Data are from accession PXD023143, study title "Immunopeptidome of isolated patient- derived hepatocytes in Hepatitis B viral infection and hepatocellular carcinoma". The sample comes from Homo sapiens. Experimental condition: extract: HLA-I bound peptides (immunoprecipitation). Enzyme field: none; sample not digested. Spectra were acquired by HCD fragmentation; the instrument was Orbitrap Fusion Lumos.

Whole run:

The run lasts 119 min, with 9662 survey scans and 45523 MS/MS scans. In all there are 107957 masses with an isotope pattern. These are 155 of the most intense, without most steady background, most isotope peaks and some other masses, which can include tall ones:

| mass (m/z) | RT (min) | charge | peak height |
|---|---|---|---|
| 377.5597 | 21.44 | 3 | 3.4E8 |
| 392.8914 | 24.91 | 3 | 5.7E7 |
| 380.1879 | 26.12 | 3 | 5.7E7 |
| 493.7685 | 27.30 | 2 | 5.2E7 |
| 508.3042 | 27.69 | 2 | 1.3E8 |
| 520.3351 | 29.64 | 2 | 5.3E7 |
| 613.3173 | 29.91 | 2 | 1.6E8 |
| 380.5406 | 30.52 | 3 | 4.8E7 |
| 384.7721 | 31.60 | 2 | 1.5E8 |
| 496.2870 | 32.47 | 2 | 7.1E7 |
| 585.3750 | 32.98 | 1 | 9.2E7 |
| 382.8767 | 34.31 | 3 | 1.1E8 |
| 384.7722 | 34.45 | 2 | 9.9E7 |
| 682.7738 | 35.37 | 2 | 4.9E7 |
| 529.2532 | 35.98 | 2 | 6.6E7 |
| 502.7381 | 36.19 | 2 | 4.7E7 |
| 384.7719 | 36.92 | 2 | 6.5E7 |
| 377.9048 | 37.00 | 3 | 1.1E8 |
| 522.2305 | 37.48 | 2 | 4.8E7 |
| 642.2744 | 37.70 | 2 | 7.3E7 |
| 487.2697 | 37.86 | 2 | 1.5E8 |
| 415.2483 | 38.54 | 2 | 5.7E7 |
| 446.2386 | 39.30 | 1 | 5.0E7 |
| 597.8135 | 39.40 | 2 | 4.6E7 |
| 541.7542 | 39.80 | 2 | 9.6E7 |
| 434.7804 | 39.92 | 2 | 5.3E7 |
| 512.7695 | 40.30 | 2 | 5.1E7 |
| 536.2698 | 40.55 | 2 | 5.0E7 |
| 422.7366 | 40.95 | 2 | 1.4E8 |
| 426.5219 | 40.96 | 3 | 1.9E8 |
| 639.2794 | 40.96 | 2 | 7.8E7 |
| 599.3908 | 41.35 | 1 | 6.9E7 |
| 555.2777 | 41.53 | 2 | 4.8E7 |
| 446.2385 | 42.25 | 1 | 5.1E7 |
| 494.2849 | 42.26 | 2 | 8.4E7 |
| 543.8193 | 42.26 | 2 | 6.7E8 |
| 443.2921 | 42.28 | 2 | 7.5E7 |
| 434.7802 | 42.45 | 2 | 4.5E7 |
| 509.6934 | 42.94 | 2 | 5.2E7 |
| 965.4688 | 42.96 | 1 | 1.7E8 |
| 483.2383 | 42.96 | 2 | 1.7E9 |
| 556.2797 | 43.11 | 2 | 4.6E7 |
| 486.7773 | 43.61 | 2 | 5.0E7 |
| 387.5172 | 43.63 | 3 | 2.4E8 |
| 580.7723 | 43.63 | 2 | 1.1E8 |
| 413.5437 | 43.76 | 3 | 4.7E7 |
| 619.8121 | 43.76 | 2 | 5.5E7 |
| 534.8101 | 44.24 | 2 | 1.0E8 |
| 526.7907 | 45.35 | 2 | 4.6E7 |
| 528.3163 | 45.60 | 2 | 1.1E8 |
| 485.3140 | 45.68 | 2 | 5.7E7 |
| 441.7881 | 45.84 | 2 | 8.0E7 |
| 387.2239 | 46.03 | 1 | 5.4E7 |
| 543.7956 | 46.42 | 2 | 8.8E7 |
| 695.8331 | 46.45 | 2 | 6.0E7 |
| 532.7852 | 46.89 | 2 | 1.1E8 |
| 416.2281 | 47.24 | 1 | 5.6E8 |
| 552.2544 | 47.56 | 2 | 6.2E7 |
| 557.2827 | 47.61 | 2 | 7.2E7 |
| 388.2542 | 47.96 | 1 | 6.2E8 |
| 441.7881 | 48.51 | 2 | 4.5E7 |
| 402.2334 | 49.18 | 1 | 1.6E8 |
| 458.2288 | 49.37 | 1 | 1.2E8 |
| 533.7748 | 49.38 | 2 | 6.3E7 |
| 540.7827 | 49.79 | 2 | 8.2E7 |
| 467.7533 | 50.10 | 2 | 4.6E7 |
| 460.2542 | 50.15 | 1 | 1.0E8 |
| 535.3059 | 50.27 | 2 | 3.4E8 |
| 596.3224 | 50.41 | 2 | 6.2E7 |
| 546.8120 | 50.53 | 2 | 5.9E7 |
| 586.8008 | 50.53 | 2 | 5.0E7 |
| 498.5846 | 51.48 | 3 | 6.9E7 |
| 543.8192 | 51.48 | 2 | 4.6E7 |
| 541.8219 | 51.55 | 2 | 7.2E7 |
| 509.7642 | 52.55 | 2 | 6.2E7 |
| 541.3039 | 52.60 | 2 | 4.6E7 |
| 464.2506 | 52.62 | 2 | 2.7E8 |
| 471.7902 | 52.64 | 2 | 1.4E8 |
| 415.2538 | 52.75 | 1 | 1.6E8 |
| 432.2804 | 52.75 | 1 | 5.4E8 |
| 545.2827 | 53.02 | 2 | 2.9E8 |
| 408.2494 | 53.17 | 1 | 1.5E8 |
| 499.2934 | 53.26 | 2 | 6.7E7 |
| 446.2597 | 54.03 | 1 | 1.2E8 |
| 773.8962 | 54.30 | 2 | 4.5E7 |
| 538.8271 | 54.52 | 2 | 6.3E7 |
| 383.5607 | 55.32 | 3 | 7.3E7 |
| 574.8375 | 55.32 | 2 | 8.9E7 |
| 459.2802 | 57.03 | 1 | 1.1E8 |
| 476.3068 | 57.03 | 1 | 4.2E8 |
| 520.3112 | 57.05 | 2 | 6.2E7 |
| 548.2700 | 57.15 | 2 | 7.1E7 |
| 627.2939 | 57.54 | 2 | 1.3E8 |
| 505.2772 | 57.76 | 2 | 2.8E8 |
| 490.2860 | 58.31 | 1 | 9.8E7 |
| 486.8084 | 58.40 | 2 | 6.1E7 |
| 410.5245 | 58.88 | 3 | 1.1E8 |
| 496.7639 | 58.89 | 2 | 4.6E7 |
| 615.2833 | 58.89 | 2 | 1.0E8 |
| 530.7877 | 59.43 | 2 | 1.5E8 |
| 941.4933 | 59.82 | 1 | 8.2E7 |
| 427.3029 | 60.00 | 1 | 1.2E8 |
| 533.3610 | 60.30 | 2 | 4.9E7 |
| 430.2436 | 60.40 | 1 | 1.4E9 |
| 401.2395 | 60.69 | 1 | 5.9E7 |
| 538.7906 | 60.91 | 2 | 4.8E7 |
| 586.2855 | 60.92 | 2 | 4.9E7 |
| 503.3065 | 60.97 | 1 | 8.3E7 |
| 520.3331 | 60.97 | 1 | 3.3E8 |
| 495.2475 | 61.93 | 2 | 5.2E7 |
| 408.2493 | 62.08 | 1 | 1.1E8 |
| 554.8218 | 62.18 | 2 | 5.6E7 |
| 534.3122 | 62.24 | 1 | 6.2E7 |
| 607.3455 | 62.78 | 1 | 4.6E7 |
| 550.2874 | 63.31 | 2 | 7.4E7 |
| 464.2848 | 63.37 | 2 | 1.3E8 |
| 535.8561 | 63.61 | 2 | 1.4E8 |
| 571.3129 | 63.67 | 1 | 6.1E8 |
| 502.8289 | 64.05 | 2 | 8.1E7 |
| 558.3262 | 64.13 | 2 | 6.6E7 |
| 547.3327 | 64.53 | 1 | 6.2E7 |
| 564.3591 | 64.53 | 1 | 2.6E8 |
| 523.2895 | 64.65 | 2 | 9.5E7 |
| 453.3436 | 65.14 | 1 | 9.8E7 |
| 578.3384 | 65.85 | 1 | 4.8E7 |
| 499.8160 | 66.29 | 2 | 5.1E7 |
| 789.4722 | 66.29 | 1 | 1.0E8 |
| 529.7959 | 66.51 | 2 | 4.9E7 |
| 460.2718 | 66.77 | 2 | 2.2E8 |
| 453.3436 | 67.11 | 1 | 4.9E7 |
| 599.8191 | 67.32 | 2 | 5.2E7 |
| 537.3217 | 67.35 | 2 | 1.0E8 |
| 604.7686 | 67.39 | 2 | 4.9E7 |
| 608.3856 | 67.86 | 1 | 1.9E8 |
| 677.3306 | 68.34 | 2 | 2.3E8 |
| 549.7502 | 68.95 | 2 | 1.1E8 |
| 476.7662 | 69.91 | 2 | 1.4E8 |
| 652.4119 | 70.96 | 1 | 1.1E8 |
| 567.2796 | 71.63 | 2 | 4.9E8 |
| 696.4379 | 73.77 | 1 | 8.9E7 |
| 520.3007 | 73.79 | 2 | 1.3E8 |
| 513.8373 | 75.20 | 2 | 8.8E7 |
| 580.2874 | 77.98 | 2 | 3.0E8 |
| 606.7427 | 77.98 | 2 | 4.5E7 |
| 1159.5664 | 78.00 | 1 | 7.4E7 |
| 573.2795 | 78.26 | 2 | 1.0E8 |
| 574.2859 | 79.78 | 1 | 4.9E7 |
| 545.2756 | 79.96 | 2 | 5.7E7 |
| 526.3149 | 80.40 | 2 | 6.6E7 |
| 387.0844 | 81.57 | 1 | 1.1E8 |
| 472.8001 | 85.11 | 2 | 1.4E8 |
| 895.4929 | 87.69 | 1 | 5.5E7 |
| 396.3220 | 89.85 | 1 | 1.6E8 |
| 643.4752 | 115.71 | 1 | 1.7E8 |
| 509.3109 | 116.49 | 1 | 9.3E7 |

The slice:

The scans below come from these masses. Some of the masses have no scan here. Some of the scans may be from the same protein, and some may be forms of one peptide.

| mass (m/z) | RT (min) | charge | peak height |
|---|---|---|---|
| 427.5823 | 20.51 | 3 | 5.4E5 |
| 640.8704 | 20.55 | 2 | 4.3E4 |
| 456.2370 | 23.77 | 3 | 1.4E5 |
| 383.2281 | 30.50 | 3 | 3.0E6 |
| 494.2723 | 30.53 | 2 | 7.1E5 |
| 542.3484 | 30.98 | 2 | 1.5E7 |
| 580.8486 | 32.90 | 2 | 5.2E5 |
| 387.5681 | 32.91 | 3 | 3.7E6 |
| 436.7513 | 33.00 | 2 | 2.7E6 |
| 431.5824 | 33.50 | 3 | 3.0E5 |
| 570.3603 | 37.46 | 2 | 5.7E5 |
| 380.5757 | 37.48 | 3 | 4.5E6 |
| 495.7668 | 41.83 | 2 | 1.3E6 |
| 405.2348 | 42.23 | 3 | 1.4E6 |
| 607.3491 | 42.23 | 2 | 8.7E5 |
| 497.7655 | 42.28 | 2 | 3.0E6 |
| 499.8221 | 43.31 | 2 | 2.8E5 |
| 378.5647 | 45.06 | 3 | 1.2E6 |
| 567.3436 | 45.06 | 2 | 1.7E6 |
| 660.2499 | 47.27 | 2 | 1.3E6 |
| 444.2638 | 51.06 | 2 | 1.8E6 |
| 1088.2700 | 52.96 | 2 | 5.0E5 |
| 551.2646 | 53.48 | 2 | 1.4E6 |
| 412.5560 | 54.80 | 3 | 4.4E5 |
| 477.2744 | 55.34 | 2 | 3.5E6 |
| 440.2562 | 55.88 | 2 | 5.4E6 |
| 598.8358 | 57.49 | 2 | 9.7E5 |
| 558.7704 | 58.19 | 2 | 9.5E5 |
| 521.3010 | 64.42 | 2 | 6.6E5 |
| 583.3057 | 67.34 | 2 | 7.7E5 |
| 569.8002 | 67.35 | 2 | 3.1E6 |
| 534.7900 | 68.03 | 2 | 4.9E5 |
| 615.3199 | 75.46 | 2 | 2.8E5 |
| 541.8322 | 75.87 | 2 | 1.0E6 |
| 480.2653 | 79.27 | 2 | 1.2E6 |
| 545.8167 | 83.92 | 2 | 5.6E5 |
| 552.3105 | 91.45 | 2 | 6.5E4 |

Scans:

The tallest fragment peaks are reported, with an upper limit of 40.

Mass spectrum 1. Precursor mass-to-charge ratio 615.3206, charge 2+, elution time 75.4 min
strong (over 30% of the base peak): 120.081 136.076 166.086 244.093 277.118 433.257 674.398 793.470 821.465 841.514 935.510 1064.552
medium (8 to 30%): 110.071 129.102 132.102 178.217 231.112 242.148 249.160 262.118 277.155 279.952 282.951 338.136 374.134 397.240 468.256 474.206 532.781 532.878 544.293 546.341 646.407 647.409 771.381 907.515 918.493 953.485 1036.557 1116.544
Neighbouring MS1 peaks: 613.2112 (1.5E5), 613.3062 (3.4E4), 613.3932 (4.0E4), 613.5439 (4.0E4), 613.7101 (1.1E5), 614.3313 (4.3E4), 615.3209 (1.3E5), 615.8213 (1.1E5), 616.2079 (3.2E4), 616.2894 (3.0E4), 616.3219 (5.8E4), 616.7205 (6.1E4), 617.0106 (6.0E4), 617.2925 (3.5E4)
Ions assigned:
  166.086 y1
  953.485 y7
  1116.544 y8
  277.155 b2
  433.257 b3
  546.341 b4
  674.398 b5
  821.465 b6
  935.510 b7
  468.256 b7++
  1064.552 b8
  532.781 b8++
  277.118 y2-H2O
  918.493 b7-NH3
  249.160 a2
  646.407 a5
  793.470 a6
  907.515 a7
  1036.557 a8
  242.148 internal-LQ
  244.093 internal-NE
  262.118 internal-FN
  120.081 imm. F
  136.076 imm. Y
Best candidate: LYRLQFNEF (confidence 99%)
Source protein: ADP-ribosylation factor-like protein 4A (ARL4A, P40617)

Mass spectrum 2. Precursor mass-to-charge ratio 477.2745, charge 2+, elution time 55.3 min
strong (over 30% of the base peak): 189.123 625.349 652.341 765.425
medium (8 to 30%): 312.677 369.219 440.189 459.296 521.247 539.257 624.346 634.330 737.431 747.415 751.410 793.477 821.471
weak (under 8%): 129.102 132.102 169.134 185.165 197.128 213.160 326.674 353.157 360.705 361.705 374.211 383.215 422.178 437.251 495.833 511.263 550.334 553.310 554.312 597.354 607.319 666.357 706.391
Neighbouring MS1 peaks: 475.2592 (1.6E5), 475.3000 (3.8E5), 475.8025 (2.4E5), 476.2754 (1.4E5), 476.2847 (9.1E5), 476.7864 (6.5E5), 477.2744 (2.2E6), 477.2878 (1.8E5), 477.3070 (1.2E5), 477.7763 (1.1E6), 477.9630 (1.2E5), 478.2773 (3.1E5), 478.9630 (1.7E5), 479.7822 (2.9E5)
Ions assigned:
  189.123 y2
  353.157 b3
  440.189 b4
  539.257 b5
  652.341 b6
  326.674 b6++
  765.425 b7
  383.215 b7++
  422.178 b4-H2O
  521.247 b5-H2O
  634.330 b6-H2O
  747.415 b7-H2O
  374.211 b7-H2O++
  511.263 a5
  624.346 a6
  737.431 a7
  185.165 internal-VL-CO
  213.160 internal-VL
  437.251 internal-HSVL
Best candidate: SQHSVLLVA (confidence 99%)
Source protein: Ubiquitin-conjugating enzyme E2 variant 3 (UEVLD, Q8IX04)

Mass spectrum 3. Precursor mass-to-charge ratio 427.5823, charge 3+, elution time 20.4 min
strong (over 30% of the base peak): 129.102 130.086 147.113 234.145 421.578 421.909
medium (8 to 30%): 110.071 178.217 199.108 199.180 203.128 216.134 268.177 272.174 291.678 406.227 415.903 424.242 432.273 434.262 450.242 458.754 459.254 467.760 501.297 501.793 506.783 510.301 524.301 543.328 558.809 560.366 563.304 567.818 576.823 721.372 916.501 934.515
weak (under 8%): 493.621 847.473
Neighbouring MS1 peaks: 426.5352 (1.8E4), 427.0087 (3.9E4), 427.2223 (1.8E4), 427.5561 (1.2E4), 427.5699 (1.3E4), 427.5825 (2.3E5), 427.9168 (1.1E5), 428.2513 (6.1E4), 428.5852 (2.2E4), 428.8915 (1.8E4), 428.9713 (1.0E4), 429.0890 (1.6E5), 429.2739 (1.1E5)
Ions assigned:
  147.113 y1
  234.145 y2
  434.262 y4
  563.304 y5
  721.372 y7
  576.823 y10++
  432.273 b3
  560.366 b4
  847.473 b7
  424.242 b7++
  934.515 b8
  467.760 b8++
  524.301 b9++
  567.818 b10++
  129.102 y1-H2O
  130.086 y1-NH3
  216.134 y2-H2O
  268.177 b2-NH3
  272.174 b4-NH3++
  916.501 b8-H2O
  458.754 b8-H2O++
  558.809 b10-H2O++
  421.578 parent-H2O+++
  421.909 parent-NH3+++
Best candidate: KRFKGTESISK (confidence 99%)
Source protein: Peptidyl-prolyl cis-trans isomerase FKBP3 (FKBP3, Q00688)

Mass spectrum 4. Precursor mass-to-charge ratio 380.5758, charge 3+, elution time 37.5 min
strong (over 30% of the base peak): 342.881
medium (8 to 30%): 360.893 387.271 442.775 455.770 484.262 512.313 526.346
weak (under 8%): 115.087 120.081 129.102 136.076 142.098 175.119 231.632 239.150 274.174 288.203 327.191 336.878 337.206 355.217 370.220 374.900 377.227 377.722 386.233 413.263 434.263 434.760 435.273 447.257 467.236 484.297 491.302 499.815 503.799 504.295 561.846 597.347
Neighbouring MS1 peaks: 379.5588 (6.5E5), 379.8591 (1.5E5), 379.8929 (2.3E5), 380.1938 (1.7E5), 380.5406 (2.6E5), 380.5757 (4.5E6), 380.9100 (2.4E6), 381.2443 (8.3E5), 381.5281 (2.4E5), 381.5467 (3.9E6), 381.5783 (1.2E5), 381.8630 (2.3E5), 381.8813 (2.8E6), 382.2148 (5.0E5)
Ions assigned:
  288.203 y2
  387.271 y3
  442.775 y7++
  370.220 b3
  484.262 b4
  597.347 b5
  377.227 b6++
  526.346 y4-NH3
  434.263 y7-NH3++
  512.313 y8-NH3++
  239.150 b2-NH3
  120.081 b2-NH3++
  467.236 b4-NH3
  374.900 parent-NH3+++
Best candidate: VRNNLRVRL (confidence 99%)
Source protein: Transitional endoplasmic reticulum ATPase (VCP, P55072)

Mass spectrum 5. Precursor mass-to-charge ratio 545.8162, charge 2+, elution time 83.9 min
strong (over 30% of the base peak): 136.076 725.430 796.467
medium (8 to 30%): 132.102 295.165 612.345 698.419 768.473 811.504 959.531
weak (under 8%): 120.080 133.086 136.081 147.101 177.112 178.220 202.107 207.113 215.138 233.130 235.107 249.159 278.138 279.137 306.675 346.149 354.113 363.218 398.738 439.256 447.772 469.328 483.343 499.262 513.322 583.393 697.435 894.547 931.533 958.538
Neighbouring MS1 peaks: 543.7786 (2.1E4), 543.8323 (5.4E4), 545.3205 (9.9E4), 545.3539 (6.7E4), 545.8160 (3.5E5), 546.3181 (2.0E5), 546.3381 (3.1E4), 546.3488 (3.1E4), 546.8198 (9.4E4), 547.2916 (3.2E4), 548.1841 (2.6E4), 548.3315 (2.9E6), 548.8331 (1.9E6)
Ions assigned:
  132.102 y1
  295.165 y2
  499.262 b4
  612.345 b5
  306.675 b5++
  725.430 b6
  363.218 b6++
  796.467 b7
  398.738 b7++
  959.531 b8
  697.435 a6
  768.473 a7
  931.533 a8
  207.113 internal-AY-CO
  235.107 internal-AY
  136.076 imm. Y
Best candidate: RQVDLLAYI (confidence 99%)
Source protein: Ubiquitin-conjugating enzyme E2 variant 3 (UEVLD, Q8IX04)
Likely co-fragmented peptide: RVTLLDLM(+15.99)I/2 at m/z 545.32, with y2 279.137, b5 583.393, b6 698.419, b7 811.504, b8 958.538

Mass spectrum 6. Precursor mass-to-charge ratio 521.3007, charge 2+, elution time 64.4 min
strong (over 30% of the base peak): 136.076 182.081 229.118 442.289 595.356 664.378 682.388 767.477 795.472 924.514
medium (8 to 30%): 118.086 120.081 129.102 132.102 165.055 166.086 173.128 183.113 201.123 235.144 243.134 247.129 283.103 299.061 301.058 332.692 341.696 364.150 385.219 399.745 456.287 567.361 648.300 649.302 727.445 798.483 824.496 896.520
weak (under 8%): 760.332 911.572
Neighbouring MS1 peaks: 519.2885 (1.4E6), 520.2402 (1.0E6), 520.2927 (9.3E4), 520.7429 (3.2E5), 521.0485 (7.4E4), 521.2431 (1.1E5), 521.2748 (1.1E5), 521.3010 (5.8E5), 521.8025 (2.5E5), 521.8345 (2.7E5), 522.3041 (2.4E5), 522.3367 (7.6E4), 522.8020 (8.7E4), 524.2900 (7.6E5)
Ions assigned:
  118.086 y1
  247.129 y2
  385.219 b3
  595.356 b5
  682.388 b6
  341.696 b6++
  795.472 b7
  924.514 b8
  229.118 y2-H2O
  664.378 b6-H2O
  332.692 b6-H2O++
  567.361 a5
  767.477 a7
  896.520 a8
  173.128 internal-IS-CO
  183.113 internal-IS-H2O
  201.123 internal-IS
  243.134 internal-LE
Best candidate: REVPISLEV (confidence 90%)
Source protein: Synemin (SYNM, O15061)

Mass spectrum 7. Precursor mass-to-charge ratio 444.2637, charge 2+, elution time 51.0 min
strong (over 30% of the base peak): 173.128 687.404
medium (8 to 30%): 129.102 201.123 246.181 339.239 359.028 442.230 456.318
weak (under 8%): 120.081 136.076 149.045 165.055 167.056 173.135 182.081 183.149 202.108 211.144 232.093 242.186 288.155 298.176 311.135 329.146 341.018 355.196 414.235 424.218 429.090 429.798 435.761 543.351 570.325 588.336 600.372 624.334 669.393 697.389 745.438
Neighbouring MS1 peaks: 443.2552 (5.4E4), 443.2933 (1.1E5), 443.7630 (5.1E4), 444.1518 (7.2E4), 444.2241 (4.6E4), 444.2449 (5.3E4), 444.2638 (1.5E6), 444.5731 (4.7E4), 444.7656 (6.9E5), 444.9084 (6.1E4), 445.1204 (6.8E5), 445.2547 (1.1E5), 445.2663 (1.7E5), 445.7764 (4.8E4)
Ions assigned:
  246.181 y2
  456.318 y4
  543.351 y5
  600.372 y6
  687.404 y7
  201.123 b2
  288.155 b3
  669.393 y7-H2O
  624.334 b7-H2O
  173.128 a2
  183.149 internal-PL-CO
  211.144 internal-PL
  232.093 internal-SGS
  242.186 internal-LK
  298.176 internal-SPL
  329.146 internal-SGSP
  339.239 internal-PLK
  355.196 internal-GSPL
Best candidate: SLSGSPLKV (confidence 99%)
Source protein: Tyrosine-protein kinase BAZ1B (BAZ1B, Q9UIG0)

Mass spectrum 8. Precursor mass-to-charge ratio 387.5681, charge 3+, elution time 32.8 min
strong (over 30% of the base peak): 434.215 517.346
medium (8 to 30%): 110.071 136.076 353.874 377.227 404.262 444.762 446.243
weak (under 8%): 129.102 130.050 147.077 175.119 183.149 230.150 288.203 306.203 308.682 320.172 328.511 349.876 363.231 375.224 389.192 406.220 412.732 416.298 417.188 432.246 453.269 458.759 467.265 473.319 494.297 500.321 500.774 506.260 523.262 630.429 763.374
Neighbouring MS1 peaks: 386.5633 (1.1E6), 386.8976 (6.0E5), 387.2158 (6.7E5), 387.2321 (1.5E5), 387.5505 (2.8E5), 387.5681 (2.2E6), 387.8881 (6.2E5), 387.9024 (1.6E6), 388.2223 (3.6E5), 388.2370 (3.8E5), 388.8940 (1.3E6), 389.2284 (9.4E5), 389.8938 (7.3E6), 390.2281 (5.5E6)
Ions assigned:
  288.203 y2
  416.298 y3
  517.346 y4
  630.429 y5
  320.172 b2
  434.215 b3
  500.321 y4-NH3
  417.188 b3-NH3
  406.220 a3
  230.150 internal-TK
  136.076 imm. Y
Best candidate: RYNPITKRI (confidence 99%)
Source protein: Aldehyde oxidase (AOX1, Q06278)

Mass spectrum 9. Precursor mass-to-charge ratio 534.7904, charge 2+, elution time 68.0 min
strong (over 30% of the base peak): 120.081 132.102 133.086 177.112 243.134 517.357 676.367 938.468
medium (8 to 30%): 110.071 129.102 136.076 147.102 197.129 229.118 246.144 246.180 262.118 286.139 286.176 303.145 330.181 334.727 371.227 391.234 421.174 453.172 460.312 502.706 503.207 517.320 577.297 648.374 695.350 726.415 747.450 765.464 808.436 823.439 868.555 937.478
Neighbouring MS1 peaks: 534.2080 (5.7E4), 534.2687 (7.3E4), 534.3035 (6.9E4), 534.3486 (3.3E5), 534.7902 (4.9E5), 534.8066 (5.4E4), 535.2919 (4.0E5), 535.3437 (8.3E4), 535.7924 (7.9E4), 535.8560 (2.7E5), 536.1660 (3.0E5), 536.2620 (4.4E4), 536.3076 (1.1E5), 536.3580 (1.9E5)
Ions assigned:
  132.102 y1
  246.144 y2
  391.234 b3
  577.297 b5
  676.367 b6
  823.439 b7
  937.478 b8
  229.118 y2-NH3
  648.374 a6
  286.139 internal-VGE
  120.081 imm. F
  136.076 imm. Y
Best candidate: KYVGEVFNI (confidence 90%)
Source protein: DmX-like protein 1 (DMXL1, Q9Y485)

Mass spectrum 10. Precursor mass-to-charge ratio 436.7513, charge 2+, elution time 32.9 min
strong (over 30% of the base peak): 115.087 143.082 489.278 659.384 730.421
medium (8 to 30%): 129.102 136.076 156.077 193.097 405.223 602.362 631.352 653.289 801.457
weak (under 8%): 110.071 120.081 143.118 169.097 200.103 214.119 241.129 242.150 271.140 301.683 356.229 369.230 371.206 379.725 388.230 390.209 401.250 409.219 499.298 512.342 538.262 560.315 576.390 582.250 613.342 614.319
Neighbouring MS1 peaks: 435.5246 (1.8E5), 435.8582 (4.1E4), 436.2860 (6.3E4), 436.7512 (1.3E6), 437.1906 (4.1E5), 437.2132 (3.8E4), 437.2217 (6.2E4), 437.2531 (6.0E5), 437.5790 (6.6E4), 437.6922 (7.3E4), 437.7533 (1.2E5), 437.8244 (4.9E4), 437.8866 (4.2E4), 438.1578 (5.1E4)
Ions assigned:
  388.230 y3
  489.278 y4
  602.362 y5
  301.683 y5++
  659.384 y6
  730.421 y7
  801.457 y8
  143.082 b2
  214.119 b3
  271.140 b4
  371.206 y3-NH3
  115.087 a2
  200.103 internal-AAG
  242.150 internal-AGI
Best candidate: AAAGITRNV (confidence 99%)
Source protein: Receptor expression-enhancing protein 6 (REEP6, Q96HR9)

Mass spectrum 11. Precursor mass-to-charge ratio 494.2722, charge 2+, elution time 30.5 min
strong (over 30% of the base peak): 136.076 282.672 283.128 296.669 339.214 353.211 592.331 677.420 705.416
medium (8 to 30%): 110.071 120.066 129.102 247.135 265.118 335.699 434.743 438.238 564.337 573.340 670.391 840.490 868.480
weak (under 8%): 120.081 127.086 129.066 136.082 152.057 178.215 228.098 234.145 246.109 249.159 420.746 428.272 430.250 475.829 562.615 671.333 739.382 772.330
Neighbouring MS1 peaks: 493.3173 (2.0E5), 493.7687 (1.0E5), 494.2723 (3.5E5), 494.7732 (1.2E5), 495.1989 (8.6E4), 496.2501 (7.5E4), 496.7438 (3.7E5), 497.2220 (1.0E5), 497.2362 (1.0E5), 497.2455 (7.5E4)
Ions assigned:
  120.066 y1
  283.128 y2
  247.135 b4++
  592.331 b5
  296.669 b5++
  705.416 b6
  353.211 b6++
  868.480 b7
  434.743 b7++
  265.118 y2-H2O
  564.337 a5
  677.420 a6
  840.490 a7
  110.071 imm. H
  136.076 imm. Y
Best candidate: HRAQVIYT (confidence 75%)
Source protein: Small ribosomal subunit protein eS25 (RPS25, P62851), if the peptide is right

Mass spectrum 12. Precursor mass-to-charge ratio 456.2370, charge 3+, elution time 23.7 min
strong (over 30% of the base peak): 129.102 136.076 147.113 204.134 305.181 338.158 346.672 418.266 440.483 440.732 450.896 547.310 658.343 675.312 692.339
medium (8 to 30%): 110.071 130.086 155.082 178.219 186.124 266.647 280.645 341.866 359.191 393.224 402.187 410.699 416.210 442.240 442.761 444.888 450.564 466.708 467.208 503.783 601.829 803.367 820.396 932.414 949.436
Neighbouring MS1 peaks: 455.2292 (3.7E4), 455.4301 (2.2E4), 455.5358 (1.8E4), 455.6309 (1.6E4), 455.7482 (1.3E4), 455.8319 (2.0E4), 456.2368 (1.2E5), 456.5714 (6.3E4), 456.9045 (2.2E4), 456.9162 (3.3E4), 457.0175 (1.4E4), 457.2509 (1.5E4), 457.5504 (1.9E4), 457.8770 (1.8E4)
Ions assigned:
  147.113 y1
  204.134 y2
  305.181 y3
  418.266 y4
  547.310 y5
  692.339 b5
  346.672 b5++
  820.396 b6
  410.699 b6++
  949.436 b7
  129.102 y1-H2O
  130.086 y1-NH3
  186.124 y2-H2O
  658.343 y6-NH3
  280.645 b4-NH3++
  675.312 b5-NH3
  338.158 b5-NH3++
  803.367 b6-NH3
  402.187 b6-NH3++
  932.414 b7-NH3
  466.708 b7-NH3++
  450.564 parent-NH3+++
  136.076 imm. Y
  467.208 b7-NH3++ M+1
Best candidate: KRYEDQELTGK (confidence 99%)
Source protein: Tyrosine-protein kinase BAZ1B (BAZ1B, Q9UIG0)

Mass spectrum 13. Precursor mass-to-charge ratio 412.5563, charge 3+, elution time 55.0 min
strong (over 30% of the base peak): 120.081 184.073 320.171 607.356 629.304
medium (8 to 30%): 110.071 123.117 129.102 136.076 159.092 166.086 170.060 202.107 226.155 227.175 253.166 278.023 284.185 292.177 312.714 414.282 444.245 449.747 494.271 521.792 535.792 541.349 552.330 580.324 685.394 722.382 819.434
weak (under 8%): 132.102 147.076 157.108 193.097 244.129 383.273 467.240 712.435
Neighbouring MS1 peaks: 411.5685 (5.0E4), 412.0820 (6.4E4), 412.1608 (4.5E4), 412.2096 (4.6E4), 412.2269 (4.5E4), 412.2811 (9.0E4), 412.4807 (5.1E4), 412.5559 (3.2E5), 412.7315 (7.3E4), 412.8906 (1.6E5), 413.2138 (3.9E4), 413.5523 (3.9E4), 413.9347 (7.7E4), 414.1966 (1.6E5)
Ions assigned:
  166.086 y1
  494.271 y4
  607.356 y5
  722.382 y6
  819.434 y7
  320.171 b2
  629.304 b5
  449.747 b7++
  535.792 b9++
  292.177 a2
  120.081 imm. F
  136.076 imm. Y
Best candidate: RYPPDIRATF (confidence 99%)
Source protein: Myotubularin-related protein 5 (SBF1, O95248)

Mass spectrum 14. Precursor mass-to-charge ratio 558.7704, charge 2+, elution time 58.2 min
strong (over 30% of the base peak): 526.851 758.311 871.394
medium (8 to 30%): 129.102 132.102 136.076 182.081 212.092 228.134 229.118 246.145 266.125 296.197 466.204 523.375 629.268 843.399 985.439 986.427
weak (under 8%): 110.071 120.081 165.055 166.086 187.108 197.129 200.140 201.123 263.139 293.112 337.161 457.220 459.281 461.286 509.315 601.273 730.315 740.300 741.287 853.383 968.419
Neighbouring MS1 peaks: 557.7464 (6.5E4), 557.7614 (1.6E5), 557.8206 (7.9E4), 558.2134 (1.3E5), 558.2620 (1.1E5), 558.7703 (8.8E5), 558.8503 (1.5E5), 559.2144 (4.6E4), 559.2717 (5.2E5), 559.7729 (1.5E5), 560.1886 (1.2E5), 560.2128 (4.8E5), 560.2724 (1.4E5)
Ions assigned:
  132.102 y1
  246.145 y2
  266.125 b2
  337.161 b3
  466.204 b4
  629.268 b5
  758.311 b6
  871.394 b7
  985.439 b8
  228.134 y2-H2O
  229.118 y2-NH3
  740.300 b6-H2O
  741.287 b6-NH3
  853.383 b7-H2O
  968.419 b8-NH3
  601.273 a5
  730.315 a6
  843.399 a7
  293.112 internal-EY
  110.071 imm. H
  136.076 imm. Y
Best candidate: HQAEYELNI (confidence 99%)
Source protein: Differentially expressed in FDCP 8 homolog (DEF8, Q6ZN54)

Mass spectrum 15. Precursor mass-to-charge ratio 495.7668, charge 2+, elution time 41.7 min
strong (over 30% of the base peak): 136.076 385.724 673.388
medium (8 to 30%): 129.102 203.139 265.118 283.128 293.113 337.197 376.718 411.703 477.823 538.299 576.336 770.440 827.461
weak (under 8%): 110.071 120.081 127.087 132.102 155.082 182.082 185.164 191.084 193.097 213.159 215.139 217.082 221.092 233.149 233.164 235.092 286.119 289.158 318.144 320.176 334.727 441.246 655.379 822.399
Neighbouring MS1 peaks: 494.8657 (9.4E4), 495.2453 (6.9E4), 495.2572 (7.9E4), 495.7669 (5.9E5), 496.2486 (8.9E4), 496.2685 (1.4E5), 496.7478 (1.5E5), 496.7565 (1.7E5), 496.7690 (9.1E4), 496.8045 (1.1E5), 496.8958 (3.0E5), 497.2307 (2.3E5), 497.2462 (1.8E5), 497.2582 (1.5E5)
Ions assigned:
  132.102 y1
  233.149 y2
  576.336 y6
  673.388 y7
  337.197 y7++
  770.440 y8
  385.724 y8++
  827.461 y9
  221.092 b2
  318.144 b3
  215.139 y2-H2O
  655.379 y7-H2O
  376.718 y8-H2O++
  193.097 a2
  127.087 internal-GP-CO
  155.082 internal-GP
  441.246 internal-PGTGK
  538.299 internal-PPGTGK
  136.076 imm. Y
Best candidate: YGPPGTGKTL (confidence 99%)
Source protein: Transitional endoplasmic reticulum ATPase (VCP, P55072) (or a close relative)

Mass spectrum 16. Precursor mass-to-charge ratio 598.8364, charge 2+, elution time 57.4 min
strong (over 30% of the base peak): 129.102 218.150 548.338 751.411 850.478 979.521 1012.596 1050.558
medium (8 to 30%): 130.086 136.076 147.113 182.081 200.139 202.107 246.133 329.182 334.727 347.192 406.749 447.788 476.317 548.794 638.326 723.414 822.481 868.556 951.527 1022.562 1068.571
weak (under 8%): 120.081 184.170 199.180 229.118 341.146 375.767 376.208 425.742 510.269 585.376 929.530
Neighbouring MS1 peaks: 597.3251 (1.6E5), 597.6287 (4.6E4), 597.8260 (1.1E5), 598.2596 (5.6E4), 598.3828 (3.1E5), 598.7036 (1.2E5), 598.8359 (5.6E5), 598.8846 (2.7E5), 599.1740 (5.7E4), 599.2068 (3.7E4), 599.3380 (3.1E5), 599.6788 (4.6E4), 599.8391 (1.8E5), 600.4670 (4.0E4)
Ions assigned:
  147.113 y1
  218.150 y2
  347.192 y3
  929.530 y8
  510.269 b4
  638.326 b5
  751.411 b6
  376.208 b6++
  850.478 b7
  425.742 b7++
  979.521 b8
  1050.558 b9
  129.102 y1-H2O
  130.086 y1-NH3
  200.139 y2-H2O
  329.182 y3-H2O
  723.414 a6
  822.481 a7
  951.527 a8
  1022.562 a9
  229.118 internal-VE
Best candidate: (-17.03)-QRLEQLVEAK (confidence 99%)
Source protein: Ras association domain-containing protein 4 (RASSF4, Q9H2L5)

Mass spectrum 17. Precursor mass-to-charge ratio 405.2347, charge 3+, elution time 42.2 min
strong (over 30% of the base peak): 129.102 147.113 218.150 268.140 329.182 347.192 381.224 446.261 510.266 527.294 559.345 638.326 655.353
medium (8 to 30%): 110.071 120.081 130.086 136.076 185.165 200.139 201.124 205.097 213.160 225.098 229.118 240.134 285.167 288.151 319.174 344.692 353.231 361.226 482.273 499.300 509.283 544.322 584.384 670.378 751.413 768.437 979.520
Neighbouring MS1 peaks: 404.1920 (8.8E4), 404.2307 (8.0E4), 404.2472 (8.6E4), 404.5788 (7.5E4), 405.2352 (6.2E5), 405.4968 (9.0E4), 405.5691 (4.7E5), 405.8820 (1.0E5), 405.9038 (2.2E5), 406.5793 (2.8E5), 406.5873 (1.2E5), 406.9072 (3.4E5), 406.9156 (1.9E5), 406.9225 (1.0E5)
Relative to scan 16, the neutral mass is about 17.02 Da heavier. Recurring here: that scan's y1, y2 and y3. Shifted by that mass: scan 16's b4 to 527.294, b5 to 655.353, b6 to 768.437.
Ions assigned:
  147.113 y1
  218.150 y2
  347.192 y3
  446.261 y4
  559.345 y5
  285.167 b2
  527.294 b4
  655.353 b5
  768.437 b6
  129.102 y1-H2O
  130.086 y1-NH3
  200.139 y2-H2O
  201.124 y2-NH3
  329.182 y3-H2O
  670.378 y6-NH3
  268.140 b2-NH3
  381.224 b3-NH3
  509.283 b4-H2O
  510.266 b4-NH3
  638.326 b5-NH3
  319.174 b5-H2O++
  751.413 b6-NH3
  979.520 b8-NH3
  499.300 a4
  185.165 internal-LV-CO
  213.160 internal-LV
  229.118 internal-VE
Best candidate: QRLEQLVEAK (confidence 99%)
Source protein: Ras association domain-containing protein 4 (RASSF4, Q9H2L5)

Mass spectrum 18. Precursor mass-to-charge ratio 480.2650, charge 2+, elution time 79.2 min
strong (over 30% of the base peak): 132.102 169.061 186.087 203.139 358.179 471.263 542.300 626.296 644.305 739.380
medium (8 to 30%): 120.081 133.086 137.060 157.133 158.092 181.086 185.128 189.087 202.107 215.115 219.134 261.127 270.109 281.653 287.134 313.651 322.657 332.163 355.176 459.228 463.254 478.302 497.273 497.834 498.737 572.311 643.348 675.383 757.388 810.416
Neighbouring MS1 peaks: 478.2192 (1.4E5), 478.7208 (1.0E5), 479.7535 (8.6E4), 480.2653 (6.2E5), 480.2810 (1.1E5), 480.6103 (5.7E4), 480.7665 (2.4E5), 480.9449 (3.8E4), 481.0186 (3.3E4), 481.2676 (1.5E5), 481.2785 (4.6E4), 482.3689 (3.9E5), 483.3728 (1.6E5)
Ions assigned:
  132.102 y1
  203.139 y2
  463.254 y4
  186.087 b2
  287.134 b3
  497.273 b5
  644.305 b6
  757.388 b7
  185.128 y2-H2O
  169.061 b2-NH3
  270.109 b3-NH3
  626.296 b6-H2O
  739.380 b7-H2O
  810.416 b8-H2O
  158.092 a2
  471.263 parent-H2O++
  261.127 internal-LM(+15.99)
  332.163 internal-M(+15.99)LA
  358.179 internal-PLM(+15.99)
  459.228 internal-TPLM(+15.99)
  542.300 internal-PLM(+15.99)LA
Best candidate: GQTPLM(+15.99)LAI (confidence 99%)
Source protein: Serine/threonine-protein phosphatase 6 regulatory ankyrin repeat subunit C (ANKRD52, Q8NB46)

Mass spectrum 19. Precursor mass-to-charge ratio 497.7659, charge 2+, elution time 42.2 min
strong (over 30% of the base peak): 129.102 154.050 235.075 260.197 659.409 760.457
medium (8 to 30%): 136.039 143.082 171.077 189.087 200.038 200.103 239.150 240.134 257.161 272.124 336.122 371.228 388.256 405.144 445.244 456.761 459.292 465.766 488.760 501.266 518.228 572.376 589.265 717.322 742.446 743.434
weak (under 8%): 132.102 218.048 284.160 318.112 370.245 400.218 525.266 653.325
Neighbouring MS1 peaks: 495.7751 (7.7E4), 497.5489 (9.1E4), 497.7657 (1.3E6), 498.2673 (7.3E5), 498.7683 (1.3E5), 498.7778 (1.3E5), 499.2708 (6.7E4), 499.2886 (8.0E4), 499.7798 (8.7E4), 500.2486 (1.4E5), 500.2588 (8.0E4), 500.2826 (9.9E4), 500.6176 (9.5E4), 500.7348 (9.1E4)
Ions assigned:
  132.102 y1
  260.197 y2
  388.256 y3
  459.292 y4
  572.376 y5
  659.409 y6
  760.457 y7
  235.075 b2
  336.122 b3
  370.245 y3-H2O
  371.228 y3-NH3
  742.446 y7-H2O
  743.434 y7-NH3
  445.244 y8-H2O++
  171.077 b2-CH4SO
  272.124 b3-CH4SO
  318.112 b3-H2O
  405.144 b4-H2O
  518.228 b5-H2O
  589.265 b6-H2O
  717.322 b7-H2O
  465.766 parent-CH4SO++
  488.760 parent-H2O++
  189.087 internal-TS
  200.103 internal-AQ
  257.161 internal-QK
  400.218 internal-SLAQ
Best candidate: SM(+15.99)TSLAQKI (confidence 99%)
Source protein: DmX-like protein 1 (DMXL1, Q9Y485)

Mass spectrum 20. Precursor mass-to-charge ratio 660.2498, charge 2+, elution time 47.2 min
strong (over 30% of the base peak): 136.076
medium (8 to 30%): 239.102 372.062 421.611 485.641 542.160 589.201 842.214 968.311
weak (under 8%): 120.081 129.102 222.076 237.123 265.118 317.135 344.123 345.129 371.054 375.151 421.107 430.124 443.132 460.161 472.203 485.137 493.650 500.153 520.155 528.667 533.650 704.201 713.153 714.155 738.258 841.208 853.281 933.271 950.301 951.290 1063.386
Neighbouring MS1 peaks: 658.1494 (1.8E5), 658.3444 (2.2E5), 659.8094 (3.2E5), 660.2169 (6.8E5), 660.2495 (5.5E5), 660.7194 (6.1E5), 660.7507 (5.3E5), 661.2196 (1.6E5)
Ions assigned:
  239.102 y2
  265.118 b2
  738.258 b6
  853.281 b7
  968.311 b8
  950.301 b8-H2O
  951.290 b8-NH3
  1063.386 b9-H2O
  237.123 a2
  136.076 imm. Y
Best candidate: YTEDNDDDLYG (confidence 99%)
Source protein: Transitional endoplasmic reticulum ATPase (VCP, P55072)

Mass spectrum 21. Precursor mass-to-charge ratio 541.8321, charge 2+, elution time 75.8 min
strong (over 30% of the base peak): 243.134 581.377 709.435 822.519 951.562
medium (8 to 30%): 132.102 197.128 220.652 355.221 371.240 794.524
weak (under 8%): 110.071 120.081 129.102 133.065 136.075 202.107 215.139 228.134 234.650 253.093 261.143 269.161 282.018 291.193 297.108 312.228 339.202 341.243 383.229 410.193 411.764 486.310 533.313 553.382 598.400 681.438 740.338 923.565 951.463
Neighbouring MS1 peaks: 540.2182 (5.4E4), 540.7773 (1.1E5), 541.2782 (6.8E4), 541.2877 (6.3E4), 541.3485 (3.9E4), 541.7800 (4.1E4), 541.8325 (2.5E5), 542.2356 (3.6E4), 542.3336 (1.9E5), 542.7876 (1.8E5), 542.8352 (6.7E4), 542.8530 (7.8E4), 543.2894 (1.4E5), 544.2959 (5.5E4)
Ions assigned:
  132.102 y1
  261.143 y2
  371.240 b3
  234.650 b4++
  581.377 b5
  291.193 b5++
  709.435 b6
  355.221 b6++
  822.519 b7
  411.764 b7++
  951.562 b8
  243.134 y2-H2O
  553.382 a5
  681.438 a6
  794.524 a7
  923.565 a8
  533.313 parent-NH3++
  197.128 internal-LT-H2O
  215.139 internal-LT
  339.202 internal-PLQ
Best candidate: RLTPLQLEI (confidence 99%)
Source protein: Cell cycle and apoptosis regulator protein 2 (CCAR2, Q8N163)

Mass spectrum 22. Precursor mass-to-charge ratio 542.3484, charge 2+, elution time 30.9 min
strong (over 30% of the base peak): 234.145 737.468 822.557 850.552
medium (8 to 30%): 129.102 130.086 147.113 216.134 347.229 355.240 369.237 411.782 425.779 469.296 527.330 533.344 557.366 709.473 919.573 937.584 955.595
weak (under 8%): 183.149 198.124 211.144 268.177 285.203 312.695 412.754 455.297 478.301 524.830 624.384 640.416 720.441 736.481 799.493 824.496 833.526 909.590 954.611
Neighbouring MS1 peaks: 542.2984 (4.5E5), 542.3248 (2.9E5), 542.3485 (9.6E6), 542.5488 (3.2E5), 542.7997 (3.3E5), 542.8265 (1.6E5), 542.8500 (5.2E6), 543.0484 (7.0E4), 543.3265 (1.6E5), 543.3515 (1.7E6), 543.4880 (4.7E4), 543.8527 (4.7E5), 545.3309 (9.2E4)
Ions assigned:
  147.113 y1
  234.145 y2
  347.229 y3
  557.366 y5
  799.493 y7
  955.595 y8
  478.301 y8++
  285.203 b2
  527.330 b4
  624.384 b5
  312.695 b5++
  737.468 b6
  369.237 b6++
  850.552 b7
  425.779 b7++
  937.584 b8
  469.296 b8++
  129.102 y1-H2O
  130.086 y1-NH3
  216.134 y2-H2O
  268.177 b2-NH3
  720.441 b6-NH3
  833.526 b7-NH3
  919.573 b8-H2O
  709.473 a6
  822.557 a7
  909.590 a8
  533.344 parent-H2O++
  183.149 internal-PI-CO
  211.144 internal-PI
Best candidate: KRLEPIISK (confidence 99%)
Source protein: Aldehyde oxidase (AOX1, Q06278)

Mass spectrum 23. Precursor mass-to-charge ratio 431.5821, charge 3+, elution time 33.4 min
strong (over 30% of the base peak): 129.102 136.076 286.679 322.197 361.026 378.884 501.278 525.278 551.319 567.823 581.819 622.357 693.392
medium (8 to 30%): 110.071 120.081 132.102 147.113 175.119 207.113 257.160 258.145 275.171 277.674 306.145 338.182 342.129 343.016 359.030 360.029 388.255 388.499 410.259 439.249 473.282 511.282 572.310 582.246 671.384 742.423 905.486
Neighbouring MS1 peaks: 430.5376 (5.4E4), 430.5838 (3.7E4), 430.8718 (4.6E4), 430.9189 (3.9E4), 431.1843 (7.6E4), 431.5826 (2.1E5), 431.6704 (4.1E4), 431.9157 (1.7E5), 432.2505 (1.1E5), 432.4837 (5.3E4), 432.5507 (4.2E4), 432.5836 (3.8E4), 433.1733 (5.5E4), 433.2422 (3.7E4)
Ions assigned:
  147.113 y1
  275.171 y2
  388.255 y3
  551.319 y4
  622.357 y5
  693.392 y6
  501.278 b4
  671.384 b6
  742.423 b7
  905.486 b8
  129.102 y1-H2O
  257.160 y2-H2O
  258.145 y2-NH3
  473.282 a4
  306.145 internal-AAY
  136.076 imm. Y
Best candidate: RKSEVAAYLQK (confidence 99%)
Source protein: PH and SEC7 domain-containing protein 4 (PSD4, Q8NDX1)

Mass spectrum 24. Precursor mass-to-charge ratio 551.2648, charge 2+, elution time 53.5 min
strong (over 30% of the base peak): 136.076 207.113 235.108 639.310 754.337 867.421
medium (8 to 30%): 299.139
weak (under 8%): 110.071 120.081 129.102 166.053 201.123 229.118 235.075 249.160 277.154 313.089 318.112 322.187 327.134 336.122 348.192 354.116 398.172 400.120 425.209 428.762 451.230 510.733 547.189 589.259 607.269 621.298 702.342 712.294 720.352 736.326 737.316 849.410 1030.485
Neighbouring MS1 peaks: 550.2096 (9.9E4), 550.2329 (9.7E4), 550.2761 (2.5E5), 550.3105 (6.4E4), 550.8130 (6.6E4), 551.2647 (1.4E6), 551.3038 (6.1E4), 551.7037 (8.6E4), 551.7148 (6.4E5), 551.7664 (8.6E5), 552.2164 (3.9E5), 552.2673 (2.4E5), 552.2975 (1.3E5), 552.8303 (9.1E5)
Ions assigned:
  322.187 y2
  451.230 y3
  639.310 y5
  754.337 y6
  867.421 y7
  1030.485 y8
  235.108 b2
  348.192 b3
  621.298 y5-H2O
  736.326 y6-H2O
  737.316 y6-NH3
  849.410 y7-H2O
  425.209 y7-H2O++
  207.113 a2
  201.123 internal-LD-CO
  229.118 internal-LD
  249.160 internal-YL-CO
  277.154 internal-YL
  120.081 imm. F
  136.076 imm. Y
Best candidate: AYLDSTERF (confidence 99%)
Source protein: Cullin-5 (CUL5, Q93034)

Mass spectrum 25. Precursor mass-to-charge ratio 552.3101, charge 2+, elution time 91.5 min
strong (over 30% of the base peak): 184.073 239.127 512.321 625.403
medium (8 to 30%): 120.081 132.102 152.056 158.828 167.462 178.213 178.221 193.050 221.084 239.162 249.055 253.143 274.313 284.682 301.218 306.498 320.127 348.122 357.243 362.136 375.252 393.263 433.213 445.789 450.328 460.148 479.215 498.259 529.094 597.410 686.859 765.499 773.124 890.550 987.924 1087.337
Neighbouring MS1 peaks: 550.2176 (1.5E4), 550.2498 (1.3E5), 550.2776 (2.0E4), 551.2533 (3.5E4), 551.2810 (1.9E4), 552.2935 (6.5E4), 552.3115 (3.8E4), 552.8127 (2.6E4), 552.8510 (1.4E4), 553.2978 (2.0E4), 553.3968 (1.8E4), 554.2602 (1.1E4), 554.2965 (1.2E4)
Ions assigned: no ion series assigned
Best candidate: none found

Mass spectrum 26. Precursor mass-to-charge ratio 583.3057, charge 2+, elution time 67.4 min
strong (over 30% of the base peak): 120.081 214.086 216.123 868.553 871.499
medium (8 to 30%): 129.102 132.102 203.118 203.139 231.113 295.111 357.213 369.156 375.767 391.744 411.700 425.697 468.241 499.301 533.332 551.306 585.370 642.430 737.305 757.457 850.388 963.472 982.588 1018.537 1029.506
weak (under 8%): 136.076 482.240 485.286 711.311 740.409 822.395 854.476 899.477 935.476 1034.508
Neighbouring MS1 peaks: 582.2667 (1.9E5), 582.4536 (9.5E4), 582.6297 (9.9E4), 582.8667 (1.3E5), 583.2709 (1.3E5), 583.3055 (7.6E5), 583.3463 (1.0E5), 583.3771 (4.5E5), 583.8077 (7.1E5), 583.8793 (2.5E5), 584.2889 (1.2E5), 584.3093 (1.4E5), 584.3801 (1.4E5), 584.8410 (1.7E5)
Ions assigned:
  132.102 y1
  203.139 y2
  642.430 y6
  757.457 y7
  871.499 y8
  1018.537 y9
  295.111 b2
  737.305 b6
  369.156 b6++
  850.388 b7
  425.697 b7++
  963.472 b8
  482.240 b8++
  1034.508 b9
  854.476 y8-NH3
  231.113 b2-CH4SO
  899.477 b8-CH4SO
  822.395 a7
  935.476 a8
  551.306 parent-CH4SO++
  120.081 imm. F
Best candidate: FM(+15.99)NDGRILAL (confidence 99%)
Source protein: Aldehyde oxidase (AOX1, Q06278)

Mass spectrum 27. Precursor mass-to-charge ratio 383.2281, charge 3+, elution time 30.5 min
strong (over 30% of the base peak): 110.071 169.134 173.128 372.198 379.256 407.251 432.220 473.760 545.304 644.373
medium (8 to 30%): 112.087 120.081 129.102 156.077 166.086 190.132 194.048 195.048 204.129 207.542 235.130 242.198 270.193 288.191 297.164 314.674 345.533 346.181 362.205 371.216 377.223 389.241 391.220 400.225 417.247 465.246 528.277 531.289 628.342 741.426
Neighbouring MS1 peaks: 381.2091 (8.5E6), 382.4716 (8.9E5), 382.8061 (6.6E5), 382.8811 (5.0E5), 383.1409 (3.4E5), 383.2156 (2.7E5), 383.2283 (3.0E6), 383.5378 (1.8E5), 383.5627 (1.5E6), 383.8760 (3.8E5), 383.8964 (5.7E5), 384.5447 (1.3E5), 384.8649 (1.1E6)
Ions assigned:
  417.247 y3
  545.304 y4
  644.373 y5
  741.426 y6
  371.216 y6++
  270.193 b2
  407.251 b3
  204.129 b3++
  528.277 y4-NH3
  389.241 b3-H2O
  242.198 a2
  379.256 a3
  377.223 parent-H2O+++
  110.071 imm. H
  112.087 imm. R-NH3
Best candidate: RIHPVQERI (confidence 80%) / RLHPVQERI (confidence 15%)
Leucine and isoleucine cannot be told apart here.
Source protein: Aldehyde oxidase (AOX1, Q06278) (or a close relative)

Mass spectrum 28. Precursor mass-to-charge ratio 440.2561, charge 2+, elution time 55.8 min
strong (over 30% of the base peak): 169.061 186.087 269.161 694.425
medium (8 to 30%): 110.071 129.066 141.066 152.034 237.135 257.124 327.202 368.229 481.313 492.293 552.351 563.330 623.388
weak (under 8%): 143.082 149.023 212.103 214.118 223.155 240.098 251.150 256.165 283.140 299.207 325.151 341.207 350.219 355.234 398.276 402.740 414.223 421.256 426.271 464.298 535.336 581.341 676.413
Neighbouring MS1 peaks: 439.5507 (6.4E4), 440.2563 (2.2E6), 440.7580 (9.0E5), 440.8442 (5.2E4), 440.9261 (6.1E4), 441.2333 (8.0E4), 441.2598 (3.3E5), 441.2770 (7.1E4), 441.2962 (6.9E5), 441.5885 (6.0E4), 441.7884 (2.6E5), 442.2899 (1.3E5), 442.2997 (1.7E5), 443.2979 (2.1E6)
Ions assigned:
  269.161 y2
  368.229 y3
  481.313 y4
  552.351 y5
  623.388 y6
  694.425 y7
  186.087 b2
  257.124 b3
  251.150 y2-H2O
  350.219 y3-H2O
  169.061 b2-NH3
  240.098 b3-NH3
  143.082 internal-AA
  214.118 internal-AAA
  237.135 internal-VH
  256.165 internal-AAL
  327.202 internal-AAAL
  355.234 internal-AALV
  421.256 internal-ALVH
  110.071 imm. H
Best candidate: GQAAALVHI (confidence 99%)
Source protein: Aldehyde oxidase (AOX1, Q06278)

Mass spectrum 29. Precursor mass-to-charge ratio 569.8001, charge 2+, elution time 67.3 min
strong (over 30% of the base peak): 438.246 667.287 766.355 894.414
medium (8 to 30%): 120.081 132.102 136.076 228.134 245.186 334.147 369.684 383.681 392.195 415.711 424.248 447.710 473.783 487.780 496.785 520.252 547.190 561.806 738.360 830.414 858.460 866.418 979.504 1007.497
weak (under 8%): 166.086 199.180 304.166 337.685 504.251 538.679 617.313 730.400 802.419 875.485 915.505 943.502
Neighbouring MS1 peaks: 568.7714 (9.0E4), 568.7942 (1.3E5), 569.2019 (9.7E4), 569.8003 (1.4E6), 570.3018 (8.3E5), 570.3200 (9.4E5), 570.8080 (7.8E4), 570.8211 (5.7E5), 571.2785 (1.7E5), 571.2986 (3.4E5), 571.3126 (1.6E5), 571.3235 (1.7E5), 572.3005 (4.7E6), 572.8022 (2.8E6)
Ions assigned:
  132.102 y1
  245.186 y2
  520.252 b4
  667.287 b5
  334.147 b5++
  766.355 b6
  383.681 b6++
  894.414 b7
  447.710 b7++
  1007.497 b8
  504.251 b8++
  830.414 b7-CH4SO
  943.502 b8-CH4SO
  738.360 a6
  866.418 a7
  979.504 a8
  228.134 internal-VQ
  120.081 imm. F
Best candidate: TRFDM(+15.99)VQLI (confidence 99%)
Source protein: Serine/threonine-protein kinase A-Raf (ARAF, P10398)

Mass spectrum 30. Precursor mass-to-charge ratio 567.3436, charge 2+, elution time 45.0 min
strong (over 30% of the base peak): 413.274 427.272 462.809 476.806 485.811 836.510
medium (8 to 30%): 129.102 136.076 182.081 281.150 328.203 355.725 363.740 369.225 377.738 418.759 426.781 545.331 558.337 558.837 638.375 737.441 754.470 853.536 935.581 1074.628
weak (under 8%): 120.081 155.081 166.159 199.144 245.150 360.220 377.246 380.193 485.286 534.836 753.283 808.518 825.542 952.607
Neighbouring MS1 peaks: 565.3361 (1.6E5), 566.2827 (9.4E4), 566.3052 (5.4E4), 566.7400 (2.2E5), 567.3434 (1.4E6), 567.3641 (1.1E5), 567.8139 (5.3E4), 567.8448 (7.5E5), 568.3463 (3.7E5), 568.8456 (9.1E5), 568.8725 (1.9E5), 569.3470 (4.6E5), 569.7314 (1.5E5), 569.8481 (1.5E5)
Ions assigned:
  182.081 y1
  281.150 y2
  328.203 b5++
  754.470 b6
  377.738 b6++
  853.536 b7
  427.272 b7++
  952.607 b8
  476.806 b8++
  638.375 b5-NH3
  737.441 b6-NH3
  369.225 b6-NH3++
  836.510 b7-NH3
  418.759 b7-NH3++
  935.581 b8-NH3
  825.542 a7
  558.337 parent-H2O++
  199.144 internal-VV
  136.076 imm. Y
Best candidate: RRLQTVVVY (confidence 98%)
Source protein: Cell cycle and apoptosis regulator protein 2 (CCAR2, Q8N163)

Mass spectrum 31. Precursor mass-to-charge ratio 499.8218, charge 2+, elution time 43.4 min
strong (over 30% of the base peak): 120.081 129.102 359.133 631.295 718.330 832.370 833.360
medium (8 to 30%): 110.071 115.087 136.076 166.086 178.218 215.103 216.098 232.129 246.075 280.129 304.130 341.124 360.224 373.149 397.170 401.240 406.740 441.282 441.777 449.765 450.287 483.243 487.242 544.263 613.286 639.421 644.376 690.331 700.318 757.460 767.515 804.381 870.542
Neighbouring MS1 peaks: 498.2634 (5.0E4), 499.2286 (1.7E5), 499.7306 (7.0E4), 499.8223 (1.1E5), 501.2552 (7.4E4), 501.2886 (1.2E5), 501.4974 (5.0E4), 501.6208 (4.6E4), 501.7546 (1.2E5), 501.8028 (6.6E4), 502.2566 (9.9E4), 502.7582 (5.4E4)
Ions assigned:
  232.129 y2
  360.224 y3
  644.376 y6
  757.460 y7
  870.542 y8
  639.421 b6
  767.515 b7
  441.282 b8++
  215.103 y2-NH3
Best candidate: KLLGNIKNV (confidence 99%)
Source protein: Peptidyl-prolyl cis-trans isomerase FKBP3 (FKBP3, Q00688)

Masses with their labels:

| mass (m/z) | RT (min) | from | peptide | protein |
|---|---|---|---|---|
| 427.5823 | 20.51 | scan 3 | KRFKGTESISK | FKBP3 |
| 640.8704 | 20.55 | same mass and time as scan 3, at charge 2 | KRFKGTESISK | FKBP3 |
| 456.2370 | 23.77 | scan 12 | KRYEDQELTGK | BAZ1B |
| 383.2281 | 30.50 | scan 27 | RIHPVQERI (I or L uncertain) | AOX1 (or a close relative) |
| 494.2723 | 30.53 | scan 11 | HRAQVIYT (uncertain) | RPS25, if the peptide is right |
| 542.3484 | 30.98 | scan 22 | KRLEPIISK | AOX1 |
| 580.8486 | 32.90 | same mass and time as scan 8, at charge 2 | RYNPITKRI | AOX1 |
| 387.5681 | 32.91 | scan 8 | RYNPITKRI | AOX1 |
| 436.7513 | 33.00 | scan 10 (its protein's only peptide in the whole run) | AAAGITRNV | REEP6 (rests on one peptide) |
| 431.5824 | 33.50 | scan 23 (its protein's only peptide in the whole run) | RKSEVAAYLQK | PSD4 (rests on one peptide) |
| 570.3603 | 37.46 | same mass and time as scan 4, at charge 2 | VRNNLRVRL | VCP |
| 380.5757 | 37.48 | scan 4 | VRNNLRVRL | VCP |
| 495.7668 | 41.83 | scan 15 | YGPPGTGKTL | VCP (or a close relative) |
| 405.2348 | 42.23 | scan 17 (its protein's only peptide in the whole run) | QRLEQLVEAK | RASSF4 (rests on one peptide) |
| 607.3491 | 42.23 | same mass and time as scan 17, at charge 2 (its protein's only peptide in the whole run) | QRLEQLVEAK | RASSF4 (rests on one peptide) |
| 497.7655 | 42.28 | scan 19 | SM(+15.99)TSLAQKI | DMXL1 |
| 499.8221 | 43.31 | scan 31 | KLLGNIKNV | FKBP3 |
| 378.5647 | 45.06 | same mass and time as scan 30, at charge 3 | RRLQTVVVY | CCAR2 |
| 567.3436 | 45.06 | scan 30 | RRLQTVVVY | CCAR2 |
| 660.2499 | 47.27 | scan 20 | YTEDNDDDLYG | VCP |
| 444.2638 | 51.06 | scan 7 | SLSGSPLKV | BAZ1B |
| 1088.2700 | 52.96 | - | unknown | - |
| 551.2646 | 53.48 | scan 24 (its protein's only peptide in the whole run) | AYLDSTERF | CUL5 (rests on one peptide) |
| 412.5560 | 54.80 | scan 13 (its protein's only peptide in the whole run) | RYPPDIRATF | SBF1 (rests on one peptide) |
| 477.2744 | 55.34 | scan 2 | SQHSVLLVA | UEVLD |
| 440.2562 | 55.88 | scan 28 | GQAAALVHI | AOX1 |
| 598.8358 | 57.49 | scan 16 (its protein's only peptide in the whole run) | (-17.03)-QRLEQLVEAK | RASSF4 (rests on one peptide) |
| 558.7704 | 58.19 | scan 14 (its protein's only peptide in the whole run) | HQAEYELNI | DEF8 (rests on one peptide) |
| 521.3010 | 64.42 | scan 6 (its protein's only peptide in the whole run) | REVPISLEV | SYNM (rests on one peptide) |
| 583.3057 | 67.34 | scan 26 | FM(+15.99)NDGRILAL | AOX1 |
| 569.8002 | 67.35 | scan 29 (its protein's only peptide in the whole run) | TRFDM(+15.99)VQLI | ARAF (rests on one peptide) |
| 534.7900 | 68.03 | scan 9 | KYVGEVFNI | DMXL1 |
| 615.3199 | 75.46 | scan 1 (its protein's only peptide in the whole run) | LYRLQFNEF | ARL4A (rests on one peptide) |
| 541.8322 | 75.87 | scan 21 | RLTPLQLEI | CCAR2 |
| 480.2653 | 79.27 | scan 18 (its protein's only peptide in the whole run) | GQTPLM(+15.99)LAI | ANKRD52 (rests on one peptide) |
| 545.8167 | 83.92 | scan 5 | RQVDLLAYI | UEVLD |
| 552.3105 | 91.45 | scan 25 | unknown | - |

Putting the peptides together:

- Scans 2 and 5: 2 peptides of Ubiquitin-conjugating enzyme E2 variant 3 (UEVLD, Q8IX04). These scans cover residues 151-159 and 284-292 of its 471 residues.
- Scans 3 and 31: 2 peptides of Peptidyl-prolyl cis-trans isomerase FKBP3 (FKBP3, Q00688). These scans cover residues 42-50 and 70-80 of its 224 residues.
- Scans 4, 15 and 20: 3 peptides of Transitional endoplasmic reticulum ATPase (VCP, P55072). These scans cover residues 88-96, 244-253 and 796-806 of its 806 residues. 1 of the peptides could also come from a close relative.
- Scans 7 and 12: 2 peptides of Tyrosine-protein kinase BAZ1B (BAZ1B, Q9UIG0). These scans cover residues 345-353 and 578-588 of its 1483 residues.
- Scans 8, 22, 26, 27 and 28: 5 peptides of Aldehyde oxidase (AOX1, Q06278). These scans cover residues 58-66, 98-106, 859-868, 1024-1032 and 1108-1116 of its 1338 residues. 1 of the peptides could also come from a close relative.
- Scans 9 and 19: 2 peptides of DmX-like protein 1 (DMXL1, Q9Y485). These scans cover residues 793-801 and 1285-1293 of its 3027 residues.
- Scans 21 and 30: 2 peptides of Cell cycle and apoptosis regulator protein 2 (CCAR2, Q8N163). These scans cover residues 417-425 and 895-903 of its 923 residues.